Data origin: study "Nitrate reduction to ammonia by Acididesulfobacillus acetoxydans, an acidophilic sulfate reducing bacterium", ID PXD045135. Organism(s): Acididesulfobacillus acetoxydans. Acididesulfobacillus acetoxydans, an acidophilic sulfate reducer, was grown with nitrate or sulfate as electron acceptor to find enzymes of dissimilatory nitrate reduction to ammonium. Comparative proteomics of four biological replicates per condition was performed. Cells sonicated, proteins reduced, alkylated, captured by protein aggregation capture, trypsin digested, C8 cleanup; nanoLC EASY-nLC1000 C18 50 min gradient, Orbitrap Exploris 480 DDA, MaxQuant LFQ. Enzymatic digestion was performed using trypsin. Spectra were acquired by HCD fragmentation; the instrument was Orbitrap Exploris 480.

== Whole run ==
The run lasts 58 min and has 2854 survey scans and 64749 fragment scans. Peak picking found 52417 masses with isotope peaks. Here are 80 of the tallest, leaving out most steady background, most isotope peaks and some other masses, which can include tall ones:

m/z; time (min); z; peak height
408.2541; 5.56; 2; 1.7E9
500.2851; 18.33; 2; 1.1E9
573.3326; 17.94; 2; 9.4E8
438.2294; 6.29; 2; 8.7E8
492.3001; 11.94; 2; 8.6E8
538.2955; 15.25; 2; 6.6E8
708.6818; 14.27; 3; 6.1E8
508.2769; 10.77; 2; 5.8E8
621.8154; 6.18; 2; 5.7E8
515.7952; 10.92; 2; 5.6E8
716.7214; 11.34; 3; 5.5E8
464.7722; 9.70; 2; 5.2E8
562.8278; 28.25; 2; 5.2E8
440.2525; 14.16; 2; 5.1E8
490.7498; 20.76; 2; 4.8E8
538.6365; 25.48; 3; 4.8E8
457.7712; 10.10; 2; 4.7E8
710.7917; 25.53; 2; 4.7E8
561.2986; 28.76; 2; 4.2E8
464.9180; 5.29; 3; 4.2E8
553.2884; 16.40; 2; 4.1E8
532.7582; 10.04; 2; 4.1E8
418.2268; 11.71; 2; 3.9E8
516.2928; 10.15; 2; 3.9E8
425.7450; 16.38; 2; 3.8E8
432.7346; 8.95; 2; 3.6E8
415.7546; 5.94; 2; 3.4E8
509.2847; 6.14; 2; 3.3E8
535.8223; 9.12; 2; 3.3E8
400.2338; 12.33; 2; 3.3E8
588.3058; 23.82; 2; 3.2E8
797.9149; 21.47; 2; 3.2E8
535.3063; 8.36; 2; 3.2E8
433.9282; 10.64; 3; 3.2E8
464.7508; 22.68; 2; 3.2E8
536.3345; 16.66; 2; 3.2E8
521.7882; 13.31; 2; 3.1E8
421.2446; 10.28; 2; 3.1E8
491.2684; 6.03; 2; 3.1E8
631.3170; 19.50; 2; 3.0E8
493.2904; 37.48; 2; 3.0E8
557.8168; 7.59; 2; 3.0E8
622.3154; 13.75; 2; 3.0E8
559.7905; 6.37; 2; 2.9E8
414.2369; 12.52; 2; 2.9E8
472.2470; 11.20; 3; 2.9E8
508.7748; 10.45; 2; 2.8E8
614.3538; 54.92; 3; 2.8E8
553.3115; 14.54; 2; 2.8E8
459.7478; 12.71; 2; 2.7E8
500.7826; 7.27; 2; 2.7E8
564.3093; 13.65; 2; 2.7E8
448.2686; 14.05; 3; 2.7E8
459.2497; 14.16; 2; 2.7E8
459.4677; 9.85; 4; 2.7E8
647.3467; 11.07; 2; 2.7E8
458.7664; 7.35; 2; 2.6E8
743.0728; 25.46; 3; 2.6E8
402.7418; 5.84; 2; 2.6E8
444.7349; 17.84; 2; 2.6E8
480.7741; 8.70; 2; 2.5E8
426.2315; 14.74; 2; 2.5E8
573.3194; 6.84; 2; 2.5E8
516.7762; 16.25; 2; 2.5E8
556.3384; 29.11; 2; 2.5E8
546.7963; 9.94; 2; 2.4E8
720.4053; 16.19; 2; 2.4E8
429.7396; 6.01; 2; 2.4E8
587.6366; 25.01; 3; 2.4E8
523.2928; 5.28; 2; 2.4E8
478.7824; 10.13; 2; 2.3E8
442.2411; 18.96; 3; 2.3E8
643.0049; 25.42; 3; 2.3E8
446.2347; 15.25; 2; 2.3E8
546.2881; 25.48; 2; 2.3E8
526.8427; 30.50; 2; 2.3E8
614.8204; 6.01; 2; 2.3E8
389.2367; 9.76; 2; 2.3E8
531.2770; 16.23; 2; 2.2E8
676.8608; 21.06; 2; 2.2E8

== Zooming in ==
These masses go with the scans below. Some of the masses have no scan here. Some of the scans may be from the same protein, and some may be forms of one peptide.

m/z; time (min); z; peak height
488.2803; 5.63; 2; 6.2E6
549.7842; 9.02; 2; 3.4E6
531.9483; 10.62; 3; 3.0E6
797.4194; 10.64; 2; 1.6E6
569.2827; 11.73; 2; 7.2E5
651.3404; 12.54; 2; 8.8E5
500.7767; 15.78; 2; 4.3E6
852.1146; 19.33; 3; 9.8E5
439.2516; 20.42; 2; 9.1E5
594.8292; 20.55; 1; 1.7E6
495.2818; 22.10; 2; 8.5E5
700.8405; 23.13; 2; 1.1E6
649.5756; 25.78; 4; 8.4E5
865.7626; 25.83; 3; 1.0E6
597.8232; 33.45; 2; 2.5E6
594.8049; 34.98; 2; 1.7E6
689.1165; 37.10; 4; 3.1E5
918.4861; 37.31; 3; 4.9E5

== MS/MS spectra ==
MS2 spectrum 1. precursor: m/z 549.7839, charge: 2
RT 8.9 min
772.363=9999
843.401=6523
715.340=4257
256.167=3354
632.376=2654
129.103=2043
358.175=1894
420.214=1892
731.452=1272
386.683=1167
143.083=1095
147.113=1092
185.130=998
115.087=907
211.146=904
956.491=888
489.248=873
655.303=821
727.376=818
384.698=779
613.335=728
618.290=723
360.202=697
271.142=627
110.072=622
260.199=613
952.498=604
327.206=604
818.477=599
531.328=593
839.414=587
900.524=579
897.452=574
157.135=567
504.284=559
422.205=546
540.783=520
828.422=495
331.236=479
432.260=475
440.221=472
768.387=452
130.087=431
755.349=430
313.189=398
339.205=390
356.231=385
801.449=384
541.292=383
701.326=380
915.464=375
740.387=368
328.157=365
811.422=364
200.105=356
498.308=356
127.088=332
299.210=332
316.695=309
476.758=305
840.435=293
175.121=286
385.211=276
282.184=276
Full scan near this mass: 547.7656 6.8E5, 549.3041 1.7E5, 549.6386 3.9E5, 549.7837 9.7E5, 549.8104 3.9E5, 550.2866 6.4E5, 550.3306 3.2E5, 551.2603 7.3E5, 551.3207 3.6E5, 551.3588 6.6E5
Labelled peaks: y3+ 360.202 | y4+ 489.248 | y5+ 618.290 | y6+ 715.340 | y6++ 358.175 | y7+ 772.363 | y7++ 386.683 | y8+ 843.401 | y8++ 422.205 | y9+ 956.491 | b2+ 143.083 | b3+ 256.167 | b4+ 327.206 | y7-NH3+ 755.349 | a2+ 115.087 | a4+ 299.210 | precursor-H2O++ 540.783 | internal AL-CO 157.135 | internal AL 185.130 | internal ALAG 313.189 | internal LAGP 339.205
Ranked matches:
1. AALAGPEENRA (prob. 0.99)
Protein: Protein-tyrosine-phosphatase (DEACI_0369, A0A8S0WE07)

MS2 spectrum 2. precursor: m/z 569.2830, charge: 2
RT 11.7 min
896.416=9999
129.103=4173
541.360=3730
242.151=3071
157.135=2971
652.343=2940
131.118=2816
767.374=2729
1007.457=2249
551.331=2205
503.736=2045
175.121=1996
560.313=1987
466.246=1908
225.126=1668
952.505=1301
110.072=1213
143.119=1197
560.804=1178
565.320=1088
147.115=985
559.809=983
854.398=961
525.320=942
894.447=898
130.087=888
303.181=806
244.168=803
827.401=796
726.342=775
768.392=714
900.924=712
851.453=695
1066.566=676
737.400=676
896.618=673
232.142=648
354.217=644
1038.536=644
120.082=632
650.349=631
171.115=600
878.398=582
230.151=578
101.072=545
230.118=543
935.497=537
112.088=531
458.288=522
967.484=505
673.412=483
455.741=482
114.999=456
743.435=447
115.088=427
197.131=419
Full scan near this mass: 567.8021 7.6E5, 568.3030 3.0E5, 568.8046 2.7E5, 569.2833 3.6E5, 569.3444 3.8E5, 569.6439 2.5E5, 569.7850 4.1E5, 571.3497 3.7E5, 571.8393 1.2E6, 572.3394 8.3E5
Labelled peaks: y1+ 175.121 | y2+ 232.142 | y3+ 303.181 | y4+ 466.246 | y5+ 565.320 | y6+ 652.343 | y7+ 767.374 | y8+ 896.416 | b2+ 242.151 | y8-H2O+ 878.398 | y9-NH3+ 1007.457 | y9-H2O++ 503.736 | b2-NH3+ 225.126 | Q immonium 101.072 | R-NH3 immonium 112.088
Ranked matches:
1. LQEDSVYAGR (prob. 0.99)
Protein: CoB--CoM heterodisulfide reductase subunit B 1 (DEACI_0471, A0A8S0WE42)

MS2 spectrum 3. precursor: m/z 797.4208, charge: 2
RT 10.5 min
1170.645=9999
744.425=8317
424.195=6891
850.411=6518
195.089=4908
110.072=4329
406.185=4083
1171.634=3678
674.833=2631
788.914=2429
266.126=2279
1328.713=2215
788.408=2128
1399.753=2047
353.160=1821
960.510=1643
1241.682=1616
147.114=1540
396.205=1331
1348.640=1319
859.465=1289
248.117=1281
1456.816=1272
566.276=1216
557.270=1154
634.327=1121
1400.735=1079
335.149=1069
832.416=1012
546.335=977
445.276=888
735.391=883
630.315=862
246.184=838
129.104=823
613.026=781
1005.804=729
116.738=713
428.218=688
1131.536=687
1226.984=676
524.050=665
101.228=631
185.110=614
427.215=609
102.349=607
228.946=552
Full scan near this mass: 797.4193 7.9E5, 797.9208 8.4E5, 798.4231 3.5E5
Labelled peaks: y1+ 147.114 | y2+ 246.184 | y4+ 445.276 | y5+ 546.335 | y7+ 744.425 | y8+ 859.465 | y9+ 960.510 | y11+ 1170.645 | y12+ 1241.682 | y13+ 1328.713 | y14+ 1399.753 | b2+ 195.089 | b3+ 266.126 | b4+ 353.160 | b5+ 424.195 | b7+ 634.327 | b8+ 735.391 | b9+ 850.411 | b14+ 1348.640 | b14++ 674.833 | y1-H2O+ 129.104 | b3-H2O+ 248.117 | b4-H2O+ 335.149 | b5-H2O+ 406.185 | b9-H2O+ 832.416 | b12-H2O+ 1131.536 | b12-H2O++ 566.276 | b13-H2O++ 630.315 | a5+ 396.205 | precursor-H2O++ 788.408 | precursor-NH3++ 788.914 | internal PTTQ 428.218 | H immonium 110.072
Ranked matches:
1. HGASAPLTDPTTQAVK (prob. 0.99)
Protein: HI0933 protein (DEACI_2484, A0A8S0W406)

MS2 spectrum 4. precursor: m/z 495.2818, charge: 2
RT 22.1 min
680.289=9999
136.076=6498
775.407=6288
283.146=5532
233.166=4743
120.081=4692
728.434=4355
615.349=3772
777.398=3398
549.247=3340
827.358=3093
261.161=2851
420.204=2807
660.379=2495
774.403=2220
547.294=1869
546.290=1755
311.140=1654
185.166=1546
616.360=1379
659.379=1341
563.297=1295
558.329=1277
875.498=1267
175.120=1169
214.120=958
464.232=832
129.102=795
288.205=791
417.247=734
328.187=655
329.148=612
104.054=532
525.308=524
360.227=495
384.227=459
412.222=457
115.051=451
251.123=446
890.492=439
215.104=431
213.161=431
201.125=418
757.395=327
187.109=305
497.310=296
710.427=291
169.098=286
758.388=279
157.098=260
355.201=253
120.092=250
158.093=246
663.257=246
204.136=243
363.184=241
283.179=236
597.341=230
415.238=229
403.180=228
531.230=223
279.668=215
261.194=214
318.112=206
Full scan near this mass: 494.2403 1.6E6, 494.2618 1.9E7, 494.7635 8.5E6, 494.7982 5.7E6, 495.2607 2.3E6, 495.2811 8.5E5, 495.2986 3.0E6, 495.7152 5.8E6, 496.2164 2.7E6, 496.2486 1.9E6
Labelled peaks: y1+ 175.120 | y3+ 363.184 | y4+ 464.232 | y5+ 563.297 | y7+ 777.398 | y8+ 890.492 | b2+ 213.161 | b3+ 328.187 | y1-NH3+ 158.093 | a2+ 185.166 | M immonium 104.054
Ranked matches:
1. VLDVVTMGR (prob. 0.90)
Protein: ABC transporter (DEACI_0591, A0A8S0Y1T7)
Apparently also in the isolation window: GGVDLEELR/2 at m/z 494.26, with b2+ 115.051 | b3+ 214.120 | y2+ 288.205 | b4+ 329.148 | y3+ 417.247 | y4+ 546.290 | y5+ 659.379 | y6+ 774.403

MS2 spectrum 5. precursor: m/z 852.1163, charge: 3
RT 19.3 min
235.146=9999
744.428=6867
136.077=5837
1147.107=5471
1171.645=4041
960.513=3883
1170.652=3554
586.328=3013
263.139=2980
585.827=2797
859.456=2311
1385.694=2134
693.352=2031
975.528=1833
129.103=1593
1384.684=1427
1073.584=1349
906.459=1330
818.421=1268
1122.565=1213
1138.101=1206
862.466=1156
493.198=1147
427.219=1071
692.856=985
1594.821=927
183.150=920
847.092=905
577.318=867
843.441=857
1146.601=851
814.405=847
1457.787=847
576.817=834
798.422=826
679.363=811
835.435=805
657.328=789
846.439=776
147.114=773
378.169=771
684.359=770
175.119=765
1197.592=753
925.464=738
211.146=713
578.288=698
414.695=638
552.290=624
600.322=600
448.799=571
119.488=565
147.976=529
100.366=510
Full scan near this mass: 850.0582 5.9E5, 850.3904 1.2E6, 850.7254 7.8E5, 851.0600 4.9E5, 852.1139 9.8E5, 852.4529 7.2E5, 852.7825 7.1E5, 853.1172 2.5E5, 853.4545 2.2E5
Compared with scan 3, this peptide measures about 960.50 Da heavier. The peaks in common include that scan's y1+, y7+, y8+, y9+ and y11+. Moved by the same mass: that scan's b5+ to 1384.684 (b13+ here), b7+ to 1594.821 (b15+ here).
Labelled peaks: y1+ 147.114 | y7+ 744.428 | y8+ 859.456 | y9+ 960.513 | y10+ 1073.584 | y11+ 1170.652 | y11++ 585.827 | y22++ 1146.601 | b2+ 263.139 | b3+ 378.169 | b4+ 493.198 | b10++ 578.288 | b12++ 657.328 | b13+ 1384.684 | b13++ 692.856 | b15+ 1594.821 | y1-H2O+ 129.103 | y11-H2O++ 576.817 | y11-NH3++ 577.318 | y22-NH3++ 1138.101 | a2+ 235.146 | precursor-NH3+++ 846.439 | internal PL-CO 183.150 | internal PL 211.146 | internal PLTD 427.219 | Y immonium 136.077 | y11++ 13C 586.328 | y11+ 13C 1171.645 | b13+ 13C 1385.694
Ranked matches:
1. YVDDINLKHGASAPLTDPTTQAVK (prob. 0.90)
Protein: HI0933 protein (DEACI_2484, A0A8S0W406)

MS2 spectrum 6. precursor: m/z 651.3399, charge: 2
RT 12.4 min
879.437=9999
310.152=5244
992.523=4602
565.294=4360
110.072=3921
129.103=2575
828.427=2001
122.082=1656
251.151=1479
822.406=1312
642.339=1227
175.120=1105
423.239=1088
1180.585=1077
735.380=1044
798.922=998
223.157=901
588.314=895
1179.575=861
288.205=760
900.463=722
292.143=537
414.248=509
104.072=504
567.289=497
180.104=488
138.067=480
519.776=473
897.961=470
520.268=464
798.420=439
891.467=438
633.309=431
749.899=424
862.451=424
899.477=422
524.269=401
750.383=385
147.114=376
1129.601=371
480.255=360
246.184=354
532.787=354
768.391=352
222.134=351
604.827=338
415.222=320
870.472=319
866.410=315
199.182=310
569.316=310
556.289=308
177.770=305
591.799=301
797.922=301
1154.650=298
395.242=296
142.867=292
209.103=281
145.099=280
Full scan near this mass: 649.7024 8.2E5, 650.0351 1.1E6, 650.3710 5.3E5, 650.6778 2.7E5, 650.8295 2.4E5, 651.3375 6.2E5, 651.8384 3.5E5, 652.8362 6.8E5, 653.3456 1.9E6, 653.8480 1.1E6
Labelled peaks: y1+ 175.120 | y4+ 414.248 | y6+ 588.314 | y7+ 735.380 | y8+ 822.406 | y9+ 879.437 | y10+ 992.523 | y11++ 565.294 | b3+ 310.152 | b4+ 423.239 | b5+ 480.255 | b6+ 567.289 | y11-H2O++ 556.289 | y12-H2O++ 591.799 | b3-H2O+ 292.143 | a2+ 145.099 | a4+ 395.242 | precursor-H2O++ 642.339 | internal AH 209.103 | internal HL-CO 223.157 | internal HL 251.151 | H immonium 110.072
Ranked matches:
1. TAHLGSFSSPAAR (prob. 0.99)
Protein: ABC transporter (DEACI_0591, A0A8S0Y1T7)

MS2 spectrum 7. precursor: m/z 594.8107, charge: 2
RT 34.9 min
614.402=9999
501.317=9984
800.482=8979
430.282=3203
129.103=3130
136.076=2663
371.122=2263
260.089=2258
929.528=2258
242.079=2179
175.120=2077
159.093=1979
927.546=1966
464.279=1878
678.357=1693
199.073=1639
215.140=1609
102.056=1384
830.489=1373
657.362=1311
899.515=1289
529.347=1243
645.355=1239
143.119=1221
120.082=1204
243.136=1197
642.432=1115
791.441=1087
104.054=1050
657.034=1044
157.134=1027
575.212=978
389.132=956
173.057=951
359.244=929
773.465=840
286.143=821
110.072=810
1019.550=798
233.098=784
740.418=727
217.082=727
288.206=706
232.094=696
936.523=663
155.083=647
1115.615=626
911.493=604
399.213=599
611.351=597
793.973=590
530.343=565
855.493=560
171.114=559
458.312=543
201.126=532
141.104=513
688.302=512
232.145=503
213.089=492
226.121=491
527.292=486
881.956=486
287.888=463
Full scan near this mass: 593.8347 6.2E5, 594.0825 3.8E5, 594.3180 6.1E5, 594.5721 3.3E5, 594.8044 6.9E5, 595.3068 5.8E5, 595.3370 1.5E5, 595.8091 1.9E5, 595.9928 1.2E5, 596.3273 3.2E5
Labelled peaks: y1+ 175.120 | y2+ 288.206 | y3+ 359.244 | y4+ 430.282 | y5+ 501.317 | y6+ 614.402 | y7+ 800.482 | y8+ 929.528 | b2+ 173.057 | b3+ 260.089 | b4+ 389.132 | b5+ 575.212 | b6+ 688.302 | b3-H2O+ 242.079 | b4-H2O+ 371.122 | a3+ 232.094 | internal SE-H2O 199.073 | internal SE 217.082 | E immonium 102.056 | W immonium 159.093
Ranked matches:
1. DGSEWLAAALR (prob. 0.99)
Protein: HI0933 protein (DEACI_2484, A0A8S0W406)

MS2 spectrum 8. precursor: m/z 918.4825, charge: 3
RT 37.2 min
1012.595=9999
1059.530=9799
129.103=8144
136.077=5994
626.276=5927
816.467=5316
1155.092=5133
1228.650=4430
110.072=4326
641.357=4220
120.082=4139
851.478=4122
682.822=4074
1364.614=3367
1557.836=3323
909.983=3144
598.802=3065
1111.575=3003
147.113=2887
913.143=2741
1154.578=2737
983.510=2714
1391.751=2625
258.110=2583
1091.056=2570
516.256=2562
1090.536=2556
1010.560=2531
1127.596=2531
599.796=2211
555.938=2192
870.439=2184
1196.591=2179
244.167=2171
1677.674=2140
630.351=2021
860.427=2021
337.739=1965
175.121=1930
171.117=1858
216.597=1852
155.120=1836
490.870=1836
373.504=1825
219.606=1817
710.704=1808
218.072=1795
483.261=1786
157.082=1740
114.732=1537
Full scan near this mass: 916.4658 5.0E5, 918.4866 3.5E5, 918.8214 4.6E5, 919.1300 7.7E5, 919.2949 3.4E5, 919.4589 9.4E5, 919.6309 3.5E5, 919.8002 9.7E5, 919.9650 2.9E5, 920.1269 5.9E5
Labelled peaks: y1+ 147.113 | y8+ 1059.530 | y9+ 1196.591 | y9++ 598.802 | b4+ 516.256 | b8+ 870.439 | b10+ 1111.575 | b12++ 641.357 | b14+ 1557.836 | b19++ 1090.536 | b20++ 1154.578 | y1-H2O+ 129.103 | b9-H2O++ 483.261 | H immonium 110.072 | F immonium 120.082 | Y immonium 136.077
Ranked matches:
1. RFPDLPGSLQVAYIHPQMEQWIK (prob. 0.90)
Protein: Uncharacterized protein (DEACI_1895, A0A8S0WY20)

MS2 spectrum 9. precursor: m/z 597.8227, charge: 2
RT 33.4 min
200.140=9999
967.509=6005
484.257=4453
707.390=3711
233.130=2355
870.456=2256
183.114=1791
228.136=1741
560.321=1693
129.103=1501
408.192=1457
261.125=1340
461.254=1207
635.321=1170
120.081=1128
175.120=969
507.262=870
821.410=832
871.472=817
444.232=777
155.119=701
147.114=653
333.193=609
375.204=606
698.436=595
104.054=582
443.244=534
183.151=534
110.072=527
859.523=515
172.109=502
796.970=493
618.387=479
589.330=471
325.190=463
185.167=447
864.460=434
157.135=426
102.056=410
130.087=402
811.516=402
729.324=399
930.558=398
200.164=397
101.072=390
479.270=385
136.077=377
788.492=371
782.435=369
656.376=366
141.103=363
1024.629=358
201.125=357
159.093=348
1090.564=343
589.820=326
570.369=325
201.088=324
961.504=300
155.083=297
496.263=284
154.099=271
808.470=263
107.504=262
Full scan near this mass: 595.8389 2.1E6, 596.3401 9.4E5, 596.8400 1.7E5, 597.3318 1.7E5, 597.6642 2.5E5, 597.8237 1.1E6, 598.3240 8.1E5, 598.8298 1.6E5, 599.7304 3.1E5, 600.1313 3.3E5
Labelled peaks: y1+ 147.114 | y2+ 333.193 | y3+ 461.254 | y4+ 560.321 | y5+ 707.390 | y6+ 870.456 | y7+ 967.509 | y7++ 484.257 | b2+ 228.136 | b3+ 325.190 | b5+ 635.321 | y1-H2O+ 129.103 | y1-NH3+ 130.087 | y3-H2O+ 443.244 | y3-NH3+ 444.232 | a2+ 200.140 | internal PY-CO 233.130 | internal PY 261.125 | internal FVQ 375.204 | internal PYF 408.192 | internal PYFV 507.262 | Q immonium 101.072 | F immonium 120.081 | Y immonium 136.077 | W immonium 159.093
Ranked matches:
1. NLPYFVQWK (prob. 0.99)
Protein: Conserved domain protein (DEACI_1079, A0A8S0XAX0)

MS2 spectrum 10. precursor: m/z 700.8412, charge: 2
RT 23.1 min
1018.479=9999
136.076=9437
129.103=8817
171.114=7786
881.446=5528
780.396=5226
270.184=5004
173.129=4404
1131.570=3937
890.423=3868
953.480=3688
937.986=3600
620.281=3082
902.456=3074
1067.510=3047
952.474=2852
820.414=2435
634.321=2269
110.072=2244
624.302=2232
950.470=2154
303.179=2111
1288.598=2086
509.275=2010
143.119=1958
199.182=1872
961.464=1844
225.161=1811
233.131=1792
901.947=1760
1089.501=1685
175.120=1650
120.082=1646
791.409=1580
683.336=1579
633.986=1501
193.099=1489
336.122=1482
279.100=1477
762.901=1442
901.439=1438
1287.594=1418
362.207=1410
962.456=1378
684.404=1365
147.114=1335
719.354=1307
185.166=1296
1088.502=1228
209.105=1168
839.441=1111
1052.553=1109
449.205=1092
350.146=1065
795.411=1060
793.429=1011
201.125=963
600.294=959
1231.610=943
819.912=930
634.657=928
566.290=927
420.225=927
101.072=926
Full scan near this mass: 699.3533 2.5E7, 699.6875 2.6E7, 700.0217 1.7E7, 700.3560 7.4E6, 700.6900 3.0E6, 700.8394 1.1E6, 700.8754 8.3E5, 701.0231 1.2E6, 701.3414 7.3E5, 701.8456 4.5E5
Labelled peaks: y1+ 147.114 | y3+ 362.207 | y4+ 509.275 | y5+ 624.302 | y7+ 780.396 | y8+ 881.446 | y9+ 952.474 | y10+ 1067.510 | y12+ 1287.594 | b2+ 171.114 | b4+ 449.205 | y1-H2O+ 129.103 | a2+ 143.119 | internal GYD 336.122 | Q immonium 101.072 | F immonium 120.082 | Y immonium 136.076 | y12+ 13C 1288.598
Ranked matches:
1. LGYDATGVDFSQK (prob. 0.99)
Protein: Methylase involved in ubiquinone/menaquinone biosynthesis (DEACI_0583, A0A8S0WG03)
Apparently also in the isolation window: VAVLGAGNVAMDGAR/2 at m/z 700.87, with y1+ 175.120 | b3+ 270.184 | y3+ 303.179 | y7+ 719.354 | y9+ 890.423 | y10+ 961.464 | y11+ 1018.479 | y12+ 1131.570

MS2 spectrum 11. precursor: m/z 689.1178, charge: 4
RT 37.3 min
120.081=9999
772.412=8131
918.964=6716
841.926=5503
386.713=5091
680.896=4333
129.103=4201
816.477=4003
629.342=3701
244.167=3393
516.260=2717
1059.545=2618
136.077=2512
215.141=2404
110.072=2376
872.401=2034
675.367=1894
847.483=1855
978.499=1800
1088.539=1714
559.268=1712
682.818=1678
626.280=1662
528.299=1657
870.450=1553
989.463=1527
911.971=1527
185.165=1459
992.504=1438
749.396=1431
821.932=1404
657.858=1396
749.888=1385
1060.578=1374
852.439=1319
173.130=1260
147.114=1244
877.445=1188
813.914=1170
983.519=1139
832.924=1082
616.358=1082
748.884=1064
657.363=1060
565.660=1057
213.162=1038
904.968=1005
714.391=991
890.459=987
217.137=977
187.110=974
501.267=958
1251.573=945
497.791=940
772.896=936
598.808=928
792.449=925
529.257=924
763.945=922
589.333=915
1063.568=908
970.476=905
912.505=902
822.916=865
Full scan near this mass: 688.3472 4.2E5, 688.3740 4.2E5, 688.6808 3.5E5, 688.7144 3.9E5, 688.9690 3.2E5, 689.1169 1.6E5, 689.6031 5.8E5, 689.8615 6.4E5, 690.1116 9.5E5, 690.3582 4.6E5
Same neutral mass as scan 8, at another charge and at about the same time. The peaks in common include that scan's b4+, b8+, y1+, y8+ and y9++.
Labelled peaks: y1+ 147.114 | y8+ 1059.545 | y9++ 598.808 | y13++ 821.932 | b4+ 516.260 | b5+ 629.342 | b8+ 870.450 | b9+ 983.519 | y1-H2O+ 129.103 | y14-NH3++ 877.445 | b8-H2O+ 852.439 | H immonium 110.072 | F immonium 120.081 | Y immonium 136.077
Ranked matches:
1. RFPDLPGSLQVAYIHPQMEQWIK (prob. 0.90)
Protein: Uncharacterized protein (DEACI_1895, A0A8S0WY20)

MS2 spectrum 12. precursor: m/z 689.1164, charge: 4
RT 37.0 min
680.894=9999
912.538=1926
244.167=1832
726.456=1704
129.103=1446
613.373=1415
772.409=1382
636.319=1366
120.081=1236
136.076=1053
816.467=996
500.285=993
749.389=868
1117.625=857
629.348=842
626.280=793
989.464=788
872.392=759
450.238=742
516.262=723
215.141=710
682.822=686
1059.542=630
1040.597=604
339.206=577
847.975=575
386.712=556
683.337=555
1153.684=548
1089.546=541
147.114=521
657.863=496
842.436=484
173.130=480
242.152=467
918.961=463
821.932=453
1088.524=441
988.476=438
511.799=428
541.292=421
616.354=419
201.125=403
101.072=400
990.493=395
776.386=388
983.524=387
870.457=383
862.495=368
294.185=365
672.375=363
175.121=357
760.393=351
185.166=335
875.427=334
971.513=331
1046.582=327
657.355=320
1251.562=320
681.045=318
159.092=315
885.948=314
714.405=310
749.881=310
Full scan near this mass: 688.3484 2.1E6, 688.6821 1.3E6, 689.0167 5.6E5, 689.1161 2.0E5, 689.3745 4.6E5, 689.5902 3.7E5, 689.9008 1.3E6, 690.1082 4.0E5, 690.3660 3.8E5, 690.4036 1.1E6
Same precursor as scan 11 and at about the same time. Shared peaks include that scan's b4+, b5+, b8+, y1+, y8+ and y13++.
Labelled peaks: y1+ 147.114 | y8+ 1059.542 | y13++ 821.932 | b4+ 516.262 | b5+ 629.348 | b8+ 870.457 | y1-H2O+ 129.103 | Q immonium 101.072 | F immonium 120.081 | Y immonium 136.076 | W immonium 159.092
Ranked matches:
1. RFPDLPGSLQVAYIHPQMEQWIK (prob. 0.90)
Protein: Uncharacterized protein (DEACI_1895, A0A8S0WY20)
Apparently also in the isolation window: QPLQWLLANAPK/2 at m/z 689.90, with y2+ 244.167 | b3+ 339.206 | y5+ 500.285 | y6+ 613.373 | y7+ 726.456 | y8+ 912.538 | y9+ 1040.597 | y10+ 1153.684

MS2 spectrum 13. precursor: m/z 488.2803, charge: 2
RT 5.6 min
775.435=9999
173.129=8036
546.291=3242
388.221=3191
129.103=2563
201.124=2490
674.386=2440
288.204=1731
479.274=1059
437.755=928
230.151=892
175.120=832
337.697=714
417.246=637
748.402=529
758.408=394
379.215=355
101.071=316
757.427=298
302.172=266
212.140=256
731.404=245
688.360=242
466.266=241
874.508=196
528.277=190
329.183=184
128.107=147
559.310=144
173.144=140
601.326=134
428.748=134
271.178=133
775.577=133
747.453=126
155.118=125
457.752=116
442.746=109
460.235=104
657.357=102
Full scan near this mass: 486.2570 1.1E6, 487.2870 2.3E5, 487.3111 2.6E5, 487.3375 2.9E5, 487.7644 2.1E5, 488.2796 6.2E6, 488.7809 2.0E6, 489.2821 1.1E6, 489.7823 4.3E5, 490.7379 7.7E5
Labelled peaks: y1+ 175.120 | y2+ 288.204 | y3+ 417.246 | y4+ 546.291 | y5+ 674.386 | y5++ 337.697 | y6+ 775.435 | y6++ 388.221 | y7+ 874.508 | y7++ 437.755 | b2+ 201.124 | b3+ 302.172 | b5+ 559.310 | b6+ 688.360 | y2-NH3+ 271.178 | y4-H2O+ 528.277 | y5-NH3+ 657.357 | y5-NH3++ 329.183 | y6-H2O+ 757.427 | y6-NH3+ 758.408 | y6-H2O++ 379.215 | y7-H2O++ 428.748 | a2+ 173.129 | precursor-H2O++ 479.274 | internal TK-H2O 212.140 | internal TK 230.151
Ranked matches:
1. TVTKEELR (prob. 0.99)
Protein: Conserved domain protein (DEACI_1079, A0A8S0XAX0)

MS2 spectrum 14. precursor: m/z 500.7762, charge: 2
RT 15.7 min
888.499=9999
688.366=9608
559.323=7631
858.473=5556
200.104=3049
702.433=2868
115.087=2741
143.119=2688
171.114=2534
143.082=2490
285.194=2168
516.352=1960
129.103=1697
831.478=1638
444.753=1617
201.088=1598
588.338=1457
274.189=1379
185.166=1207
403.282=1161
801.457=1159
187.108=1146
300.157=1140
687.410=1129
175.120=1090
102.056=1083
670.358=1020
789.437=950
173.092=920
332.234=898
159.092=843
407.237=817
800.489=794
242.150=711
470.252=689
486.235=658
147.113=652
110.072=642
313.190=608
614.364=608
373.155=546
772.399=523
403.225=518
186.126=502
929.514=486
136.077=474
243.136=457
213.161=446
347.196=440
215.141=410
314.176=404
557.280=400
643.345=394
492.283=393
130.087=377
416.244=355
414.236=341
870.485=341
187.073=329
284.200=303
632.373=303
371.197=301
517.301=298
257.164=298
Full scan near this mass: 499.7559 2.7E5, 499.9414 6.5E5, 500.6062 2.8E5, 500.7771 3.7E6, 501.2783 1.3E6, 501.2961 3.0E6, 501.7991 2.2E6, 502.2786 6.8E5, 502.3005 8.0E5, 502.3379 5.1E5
Labelled peaks: y1+ 175.120 | y2+ 274.189 | y5+ 559.323 | y6+ 688.366 | y7+ 801.457 | y8+ 858.473 | y9+ 929.514 | b2+ 143.082 | b3+ 200.104 | b4+ 313.190 | y2-NH3+ 257.164 | y6-H2O+ 670.358 | a2+ 115.087 | a4+ 285.194 | internal EG 187.073 | internal LE-CO 215.141 | internal AGL 242.150 | internal LE 243.136 | internal AGLE 371.197 | E immonium 102.056
Ranked matches:
1. AAGLEGVEVR (prob. 0.99)
Protein: Conserved domain protein (DEACI_1079, A0A8S0XAX0)
Apparently also in the isolation window: IGEWLAGKK/2 at m/z 501.30, with y1+ 147.113 | b2+ 171.114 | b3+ 300.157 | y3+ 332.234 | b4+ 486.235 | y5+ 516.352 | y6+ 702.433 | y7+ 831.478 | y8+ 888.499

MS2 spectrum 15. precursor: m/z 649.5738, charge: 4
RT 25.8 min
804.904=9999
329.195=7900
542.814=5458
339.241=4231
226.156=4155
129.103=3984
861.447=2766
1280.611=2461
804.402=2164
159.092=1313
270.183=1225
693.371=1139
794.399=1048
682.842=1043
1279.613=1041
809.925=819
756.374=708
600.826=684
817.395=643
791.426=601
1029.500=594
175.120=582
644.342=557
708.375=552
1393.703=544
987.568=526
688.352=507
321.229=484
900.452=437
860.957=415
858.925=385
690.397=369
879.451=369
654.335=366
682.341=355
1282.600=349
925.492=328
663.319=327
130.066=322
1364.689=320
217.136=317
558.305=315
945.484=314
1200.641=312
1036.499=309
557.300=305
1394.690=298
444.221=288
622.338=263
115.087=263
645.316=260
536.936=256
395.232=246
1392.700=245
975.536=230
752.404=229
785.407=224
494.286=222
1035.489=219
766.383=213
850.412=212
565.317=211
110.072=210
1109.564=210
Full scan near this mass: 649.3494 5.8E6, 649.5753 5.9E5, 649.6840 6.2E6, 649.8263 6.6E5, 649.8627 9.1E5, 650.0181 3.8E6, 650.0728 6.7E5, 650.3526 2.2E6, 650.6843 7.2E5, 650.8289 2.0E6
Labelled peaks: y1+ 175.120 | y5+ 663.319 | y6+ 791.426 | y8+ 975.536 | y10+ 1200.641 | y10++ 600.826 | y11++ 644.342 | y13++ 708.375 | y15++ 794.399 | y16++ 858.925 | b6+ 565.317 | b7+ 622.338 | b8+ 693.371 | b9+ 879.451 | y15-H2O++ 785.407 | y16-NH3++ 850.412 | b9-H2O+ 861.447 | precursor-NH3++++ 645.316 | H immonium 110.072 | W immonium 159.092
Ranked matches:
1. VHSAGIGAWEGDGASPQALKVMEER (prob. 0.90)
Protein: Protein-tyrosine-phosphatase (DEACI_0369, A0A8S0WE07)
Apparently also in the isolation window: PKIPFGPTYKEMLDPGR/3 at m/z 649.35, with b2+ 226.156 | y3+ 329.195 | b3+ 339.241 | y4+ 444.221 | y6+ 688.352 | y7+ 817.395 | y8+ 945.484

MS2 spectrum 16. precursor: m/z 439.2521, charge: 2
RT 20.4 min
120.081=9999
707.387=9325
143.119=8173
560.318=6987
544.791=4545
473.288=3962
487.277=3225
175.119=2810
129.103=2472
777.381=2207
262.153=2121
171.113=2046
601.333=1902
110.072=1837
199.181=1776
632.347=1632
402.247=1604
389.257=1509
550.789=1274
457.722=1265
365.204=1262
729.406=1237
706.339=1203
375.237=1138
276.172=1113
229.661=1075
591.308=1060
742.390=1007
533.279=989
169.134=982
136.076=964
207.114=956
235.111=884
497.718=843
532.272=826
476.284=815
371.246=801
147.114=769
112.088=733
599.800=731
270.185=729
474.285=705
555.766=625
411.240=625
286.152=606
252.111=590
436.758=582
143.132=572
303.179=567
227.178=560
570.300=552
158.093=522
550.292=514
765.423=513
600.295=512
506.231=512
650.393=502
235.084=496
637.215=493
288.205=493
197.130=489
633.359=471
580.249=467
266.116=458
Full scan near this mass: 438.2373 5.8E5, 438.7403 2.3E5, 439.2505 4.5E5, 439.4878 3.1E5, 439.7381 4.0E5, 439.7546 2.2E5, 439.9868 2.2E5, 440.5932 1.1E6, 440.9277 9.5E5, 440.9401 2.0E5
Labelled peaks: y1+ 175.119 | y2+ 303.179 | y3+ 402.247 | y4+ 473.288 | y5+ 560.318 | y6+ 707.387 | b2+ 171.113 | y1-NH3+ 158.093 | y2-NH3+ 286.152 | a2+ 143.119 | internal FS-CO 207.114 | internal FS 235.111 | R-NH3 immonium 112.088 | F immonium 120.081
Ranked matches:
1. GIFSAVQR (prob. 0.99)
Protein: Methylase involved in ubiquinone/menaquinone biosynthesis (DEACI_0583, A0A8S0WG03)
Apparently also in the isolation window: FKLPAAVNHADDTLSR/4 at m/z 439.49, with y2+ 262.153 | b2+ 276.172 | y3+ 375.237 | b3+ 389.257 | y4+ 476.284 | y5+ 591.308 | y6+ 706.339 | y7+ 777.381

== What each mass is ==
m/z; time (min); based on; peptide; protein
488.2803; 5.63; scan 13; TVTKEELR; Conserved domain protein (A0A8S0XAX0)
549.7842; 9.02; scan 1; AALAGPEENRA; Protein-tyrosine-phosphatase (A0A8S0WE07)
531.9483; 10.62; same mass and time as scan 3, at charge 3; HGASAPLTDPTTQAVK; HI0933 protein (A0A8S0W406)
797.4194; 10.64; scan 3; HGASAPLTDPTTQAVK; HI0933 protein (A0A8S0W406)
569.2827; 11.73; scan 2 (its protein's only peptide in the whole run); LQEDSVYAGR; CoB--CoM heterodisulfide reductase subunit B 1 (A0A8S0WE42) (rests on one peptide)
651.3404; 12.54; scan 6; TAHLGSFSSPAAR; ABC transporter (A0A8S0Y1T7)
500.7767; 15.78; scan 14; AAGLEGVEVR; Conserved domain protein (A0A8S0XAX0)
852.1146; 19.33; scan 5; YVDDINLKHGASAPLTDPTTQAVK; HI0933 protein (A0A8S0W406)
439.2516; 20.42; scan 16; GIFSAVQR; Methylase involved in ubiquinone/menaquinone biosynthesis (A0A8S0WG03)
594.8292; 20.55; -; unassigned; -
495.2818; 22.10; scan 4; VLDVVTMGR; ABC transporter (A0A8S0Y1T7)
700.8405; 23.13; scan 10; LGYDATGVDFSQK; Methylase involved in ubiquinone/menaquinone biosynthesis (A0A8S0WG03)
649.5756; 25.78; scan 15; VHSAGIGAWEGDGASPQALKVMEER; Protein-tyrosine-phosphatase (A0A8S0WE07)
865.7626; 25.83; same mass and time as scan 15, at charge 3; VHSAGIGAWEGDGASPQALKVMEER; Protein-tyrosine-phosphatase (A0A8S0WE07)
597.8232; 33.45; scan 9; NLPYFVQWK; Conserved domain protein (A0A8S0XAX0)
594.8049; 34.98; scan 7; DGSEWLAAALR; HI0933 protein (A0A8S0W406)
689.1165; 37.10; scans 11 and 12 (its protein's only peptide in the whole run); RFPDLPGSLQVAYIHPQMEQWIK; Uncharacterized protein (A0A8S0WY20) (rests on one peptide)
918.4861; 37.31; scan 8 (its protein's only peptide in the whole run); RFPDLPGSLQVAYIHPQMEQWIK; Uncharacterized protein (A0A8S0WY20) (rests on one peptide)

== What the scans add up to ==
- Scans 1 and 15: 2 peptides of Protein-tyrosine-phosphatase (DEACI_0369, A0A8S0WE07). These scans cover residues 31-55 and 140-150 of its 150 residues.
- Scans 3, 5 and 7: 3 peptides of HI0933 protein (DEACI_2484, A0A8S0W406). These scans cover residues 112-135 and 221-231 of its 479 residues.
- Scans 4 and 6: 2 peptides of ABC transporter (DEACI_0591, A0A8S0Y1T7). These scans cover residues 121-142 of its 306 residues.
- Scans 9, 13 and 14: 3 peptides of Conserved domain protein (DEACI_1079, A0A8S0XAX0). These scans cover residues 8-15, 37-46 and 284-292 of its 354 residues.
- Scans 10 and 16: 2 peptides of Methylase involved in ubiquinone/menaquinone biosynthesis (DEACI_0583, A0A8S0WG03). These scans cover residues 92-104 and 204-211 of its 225 residues.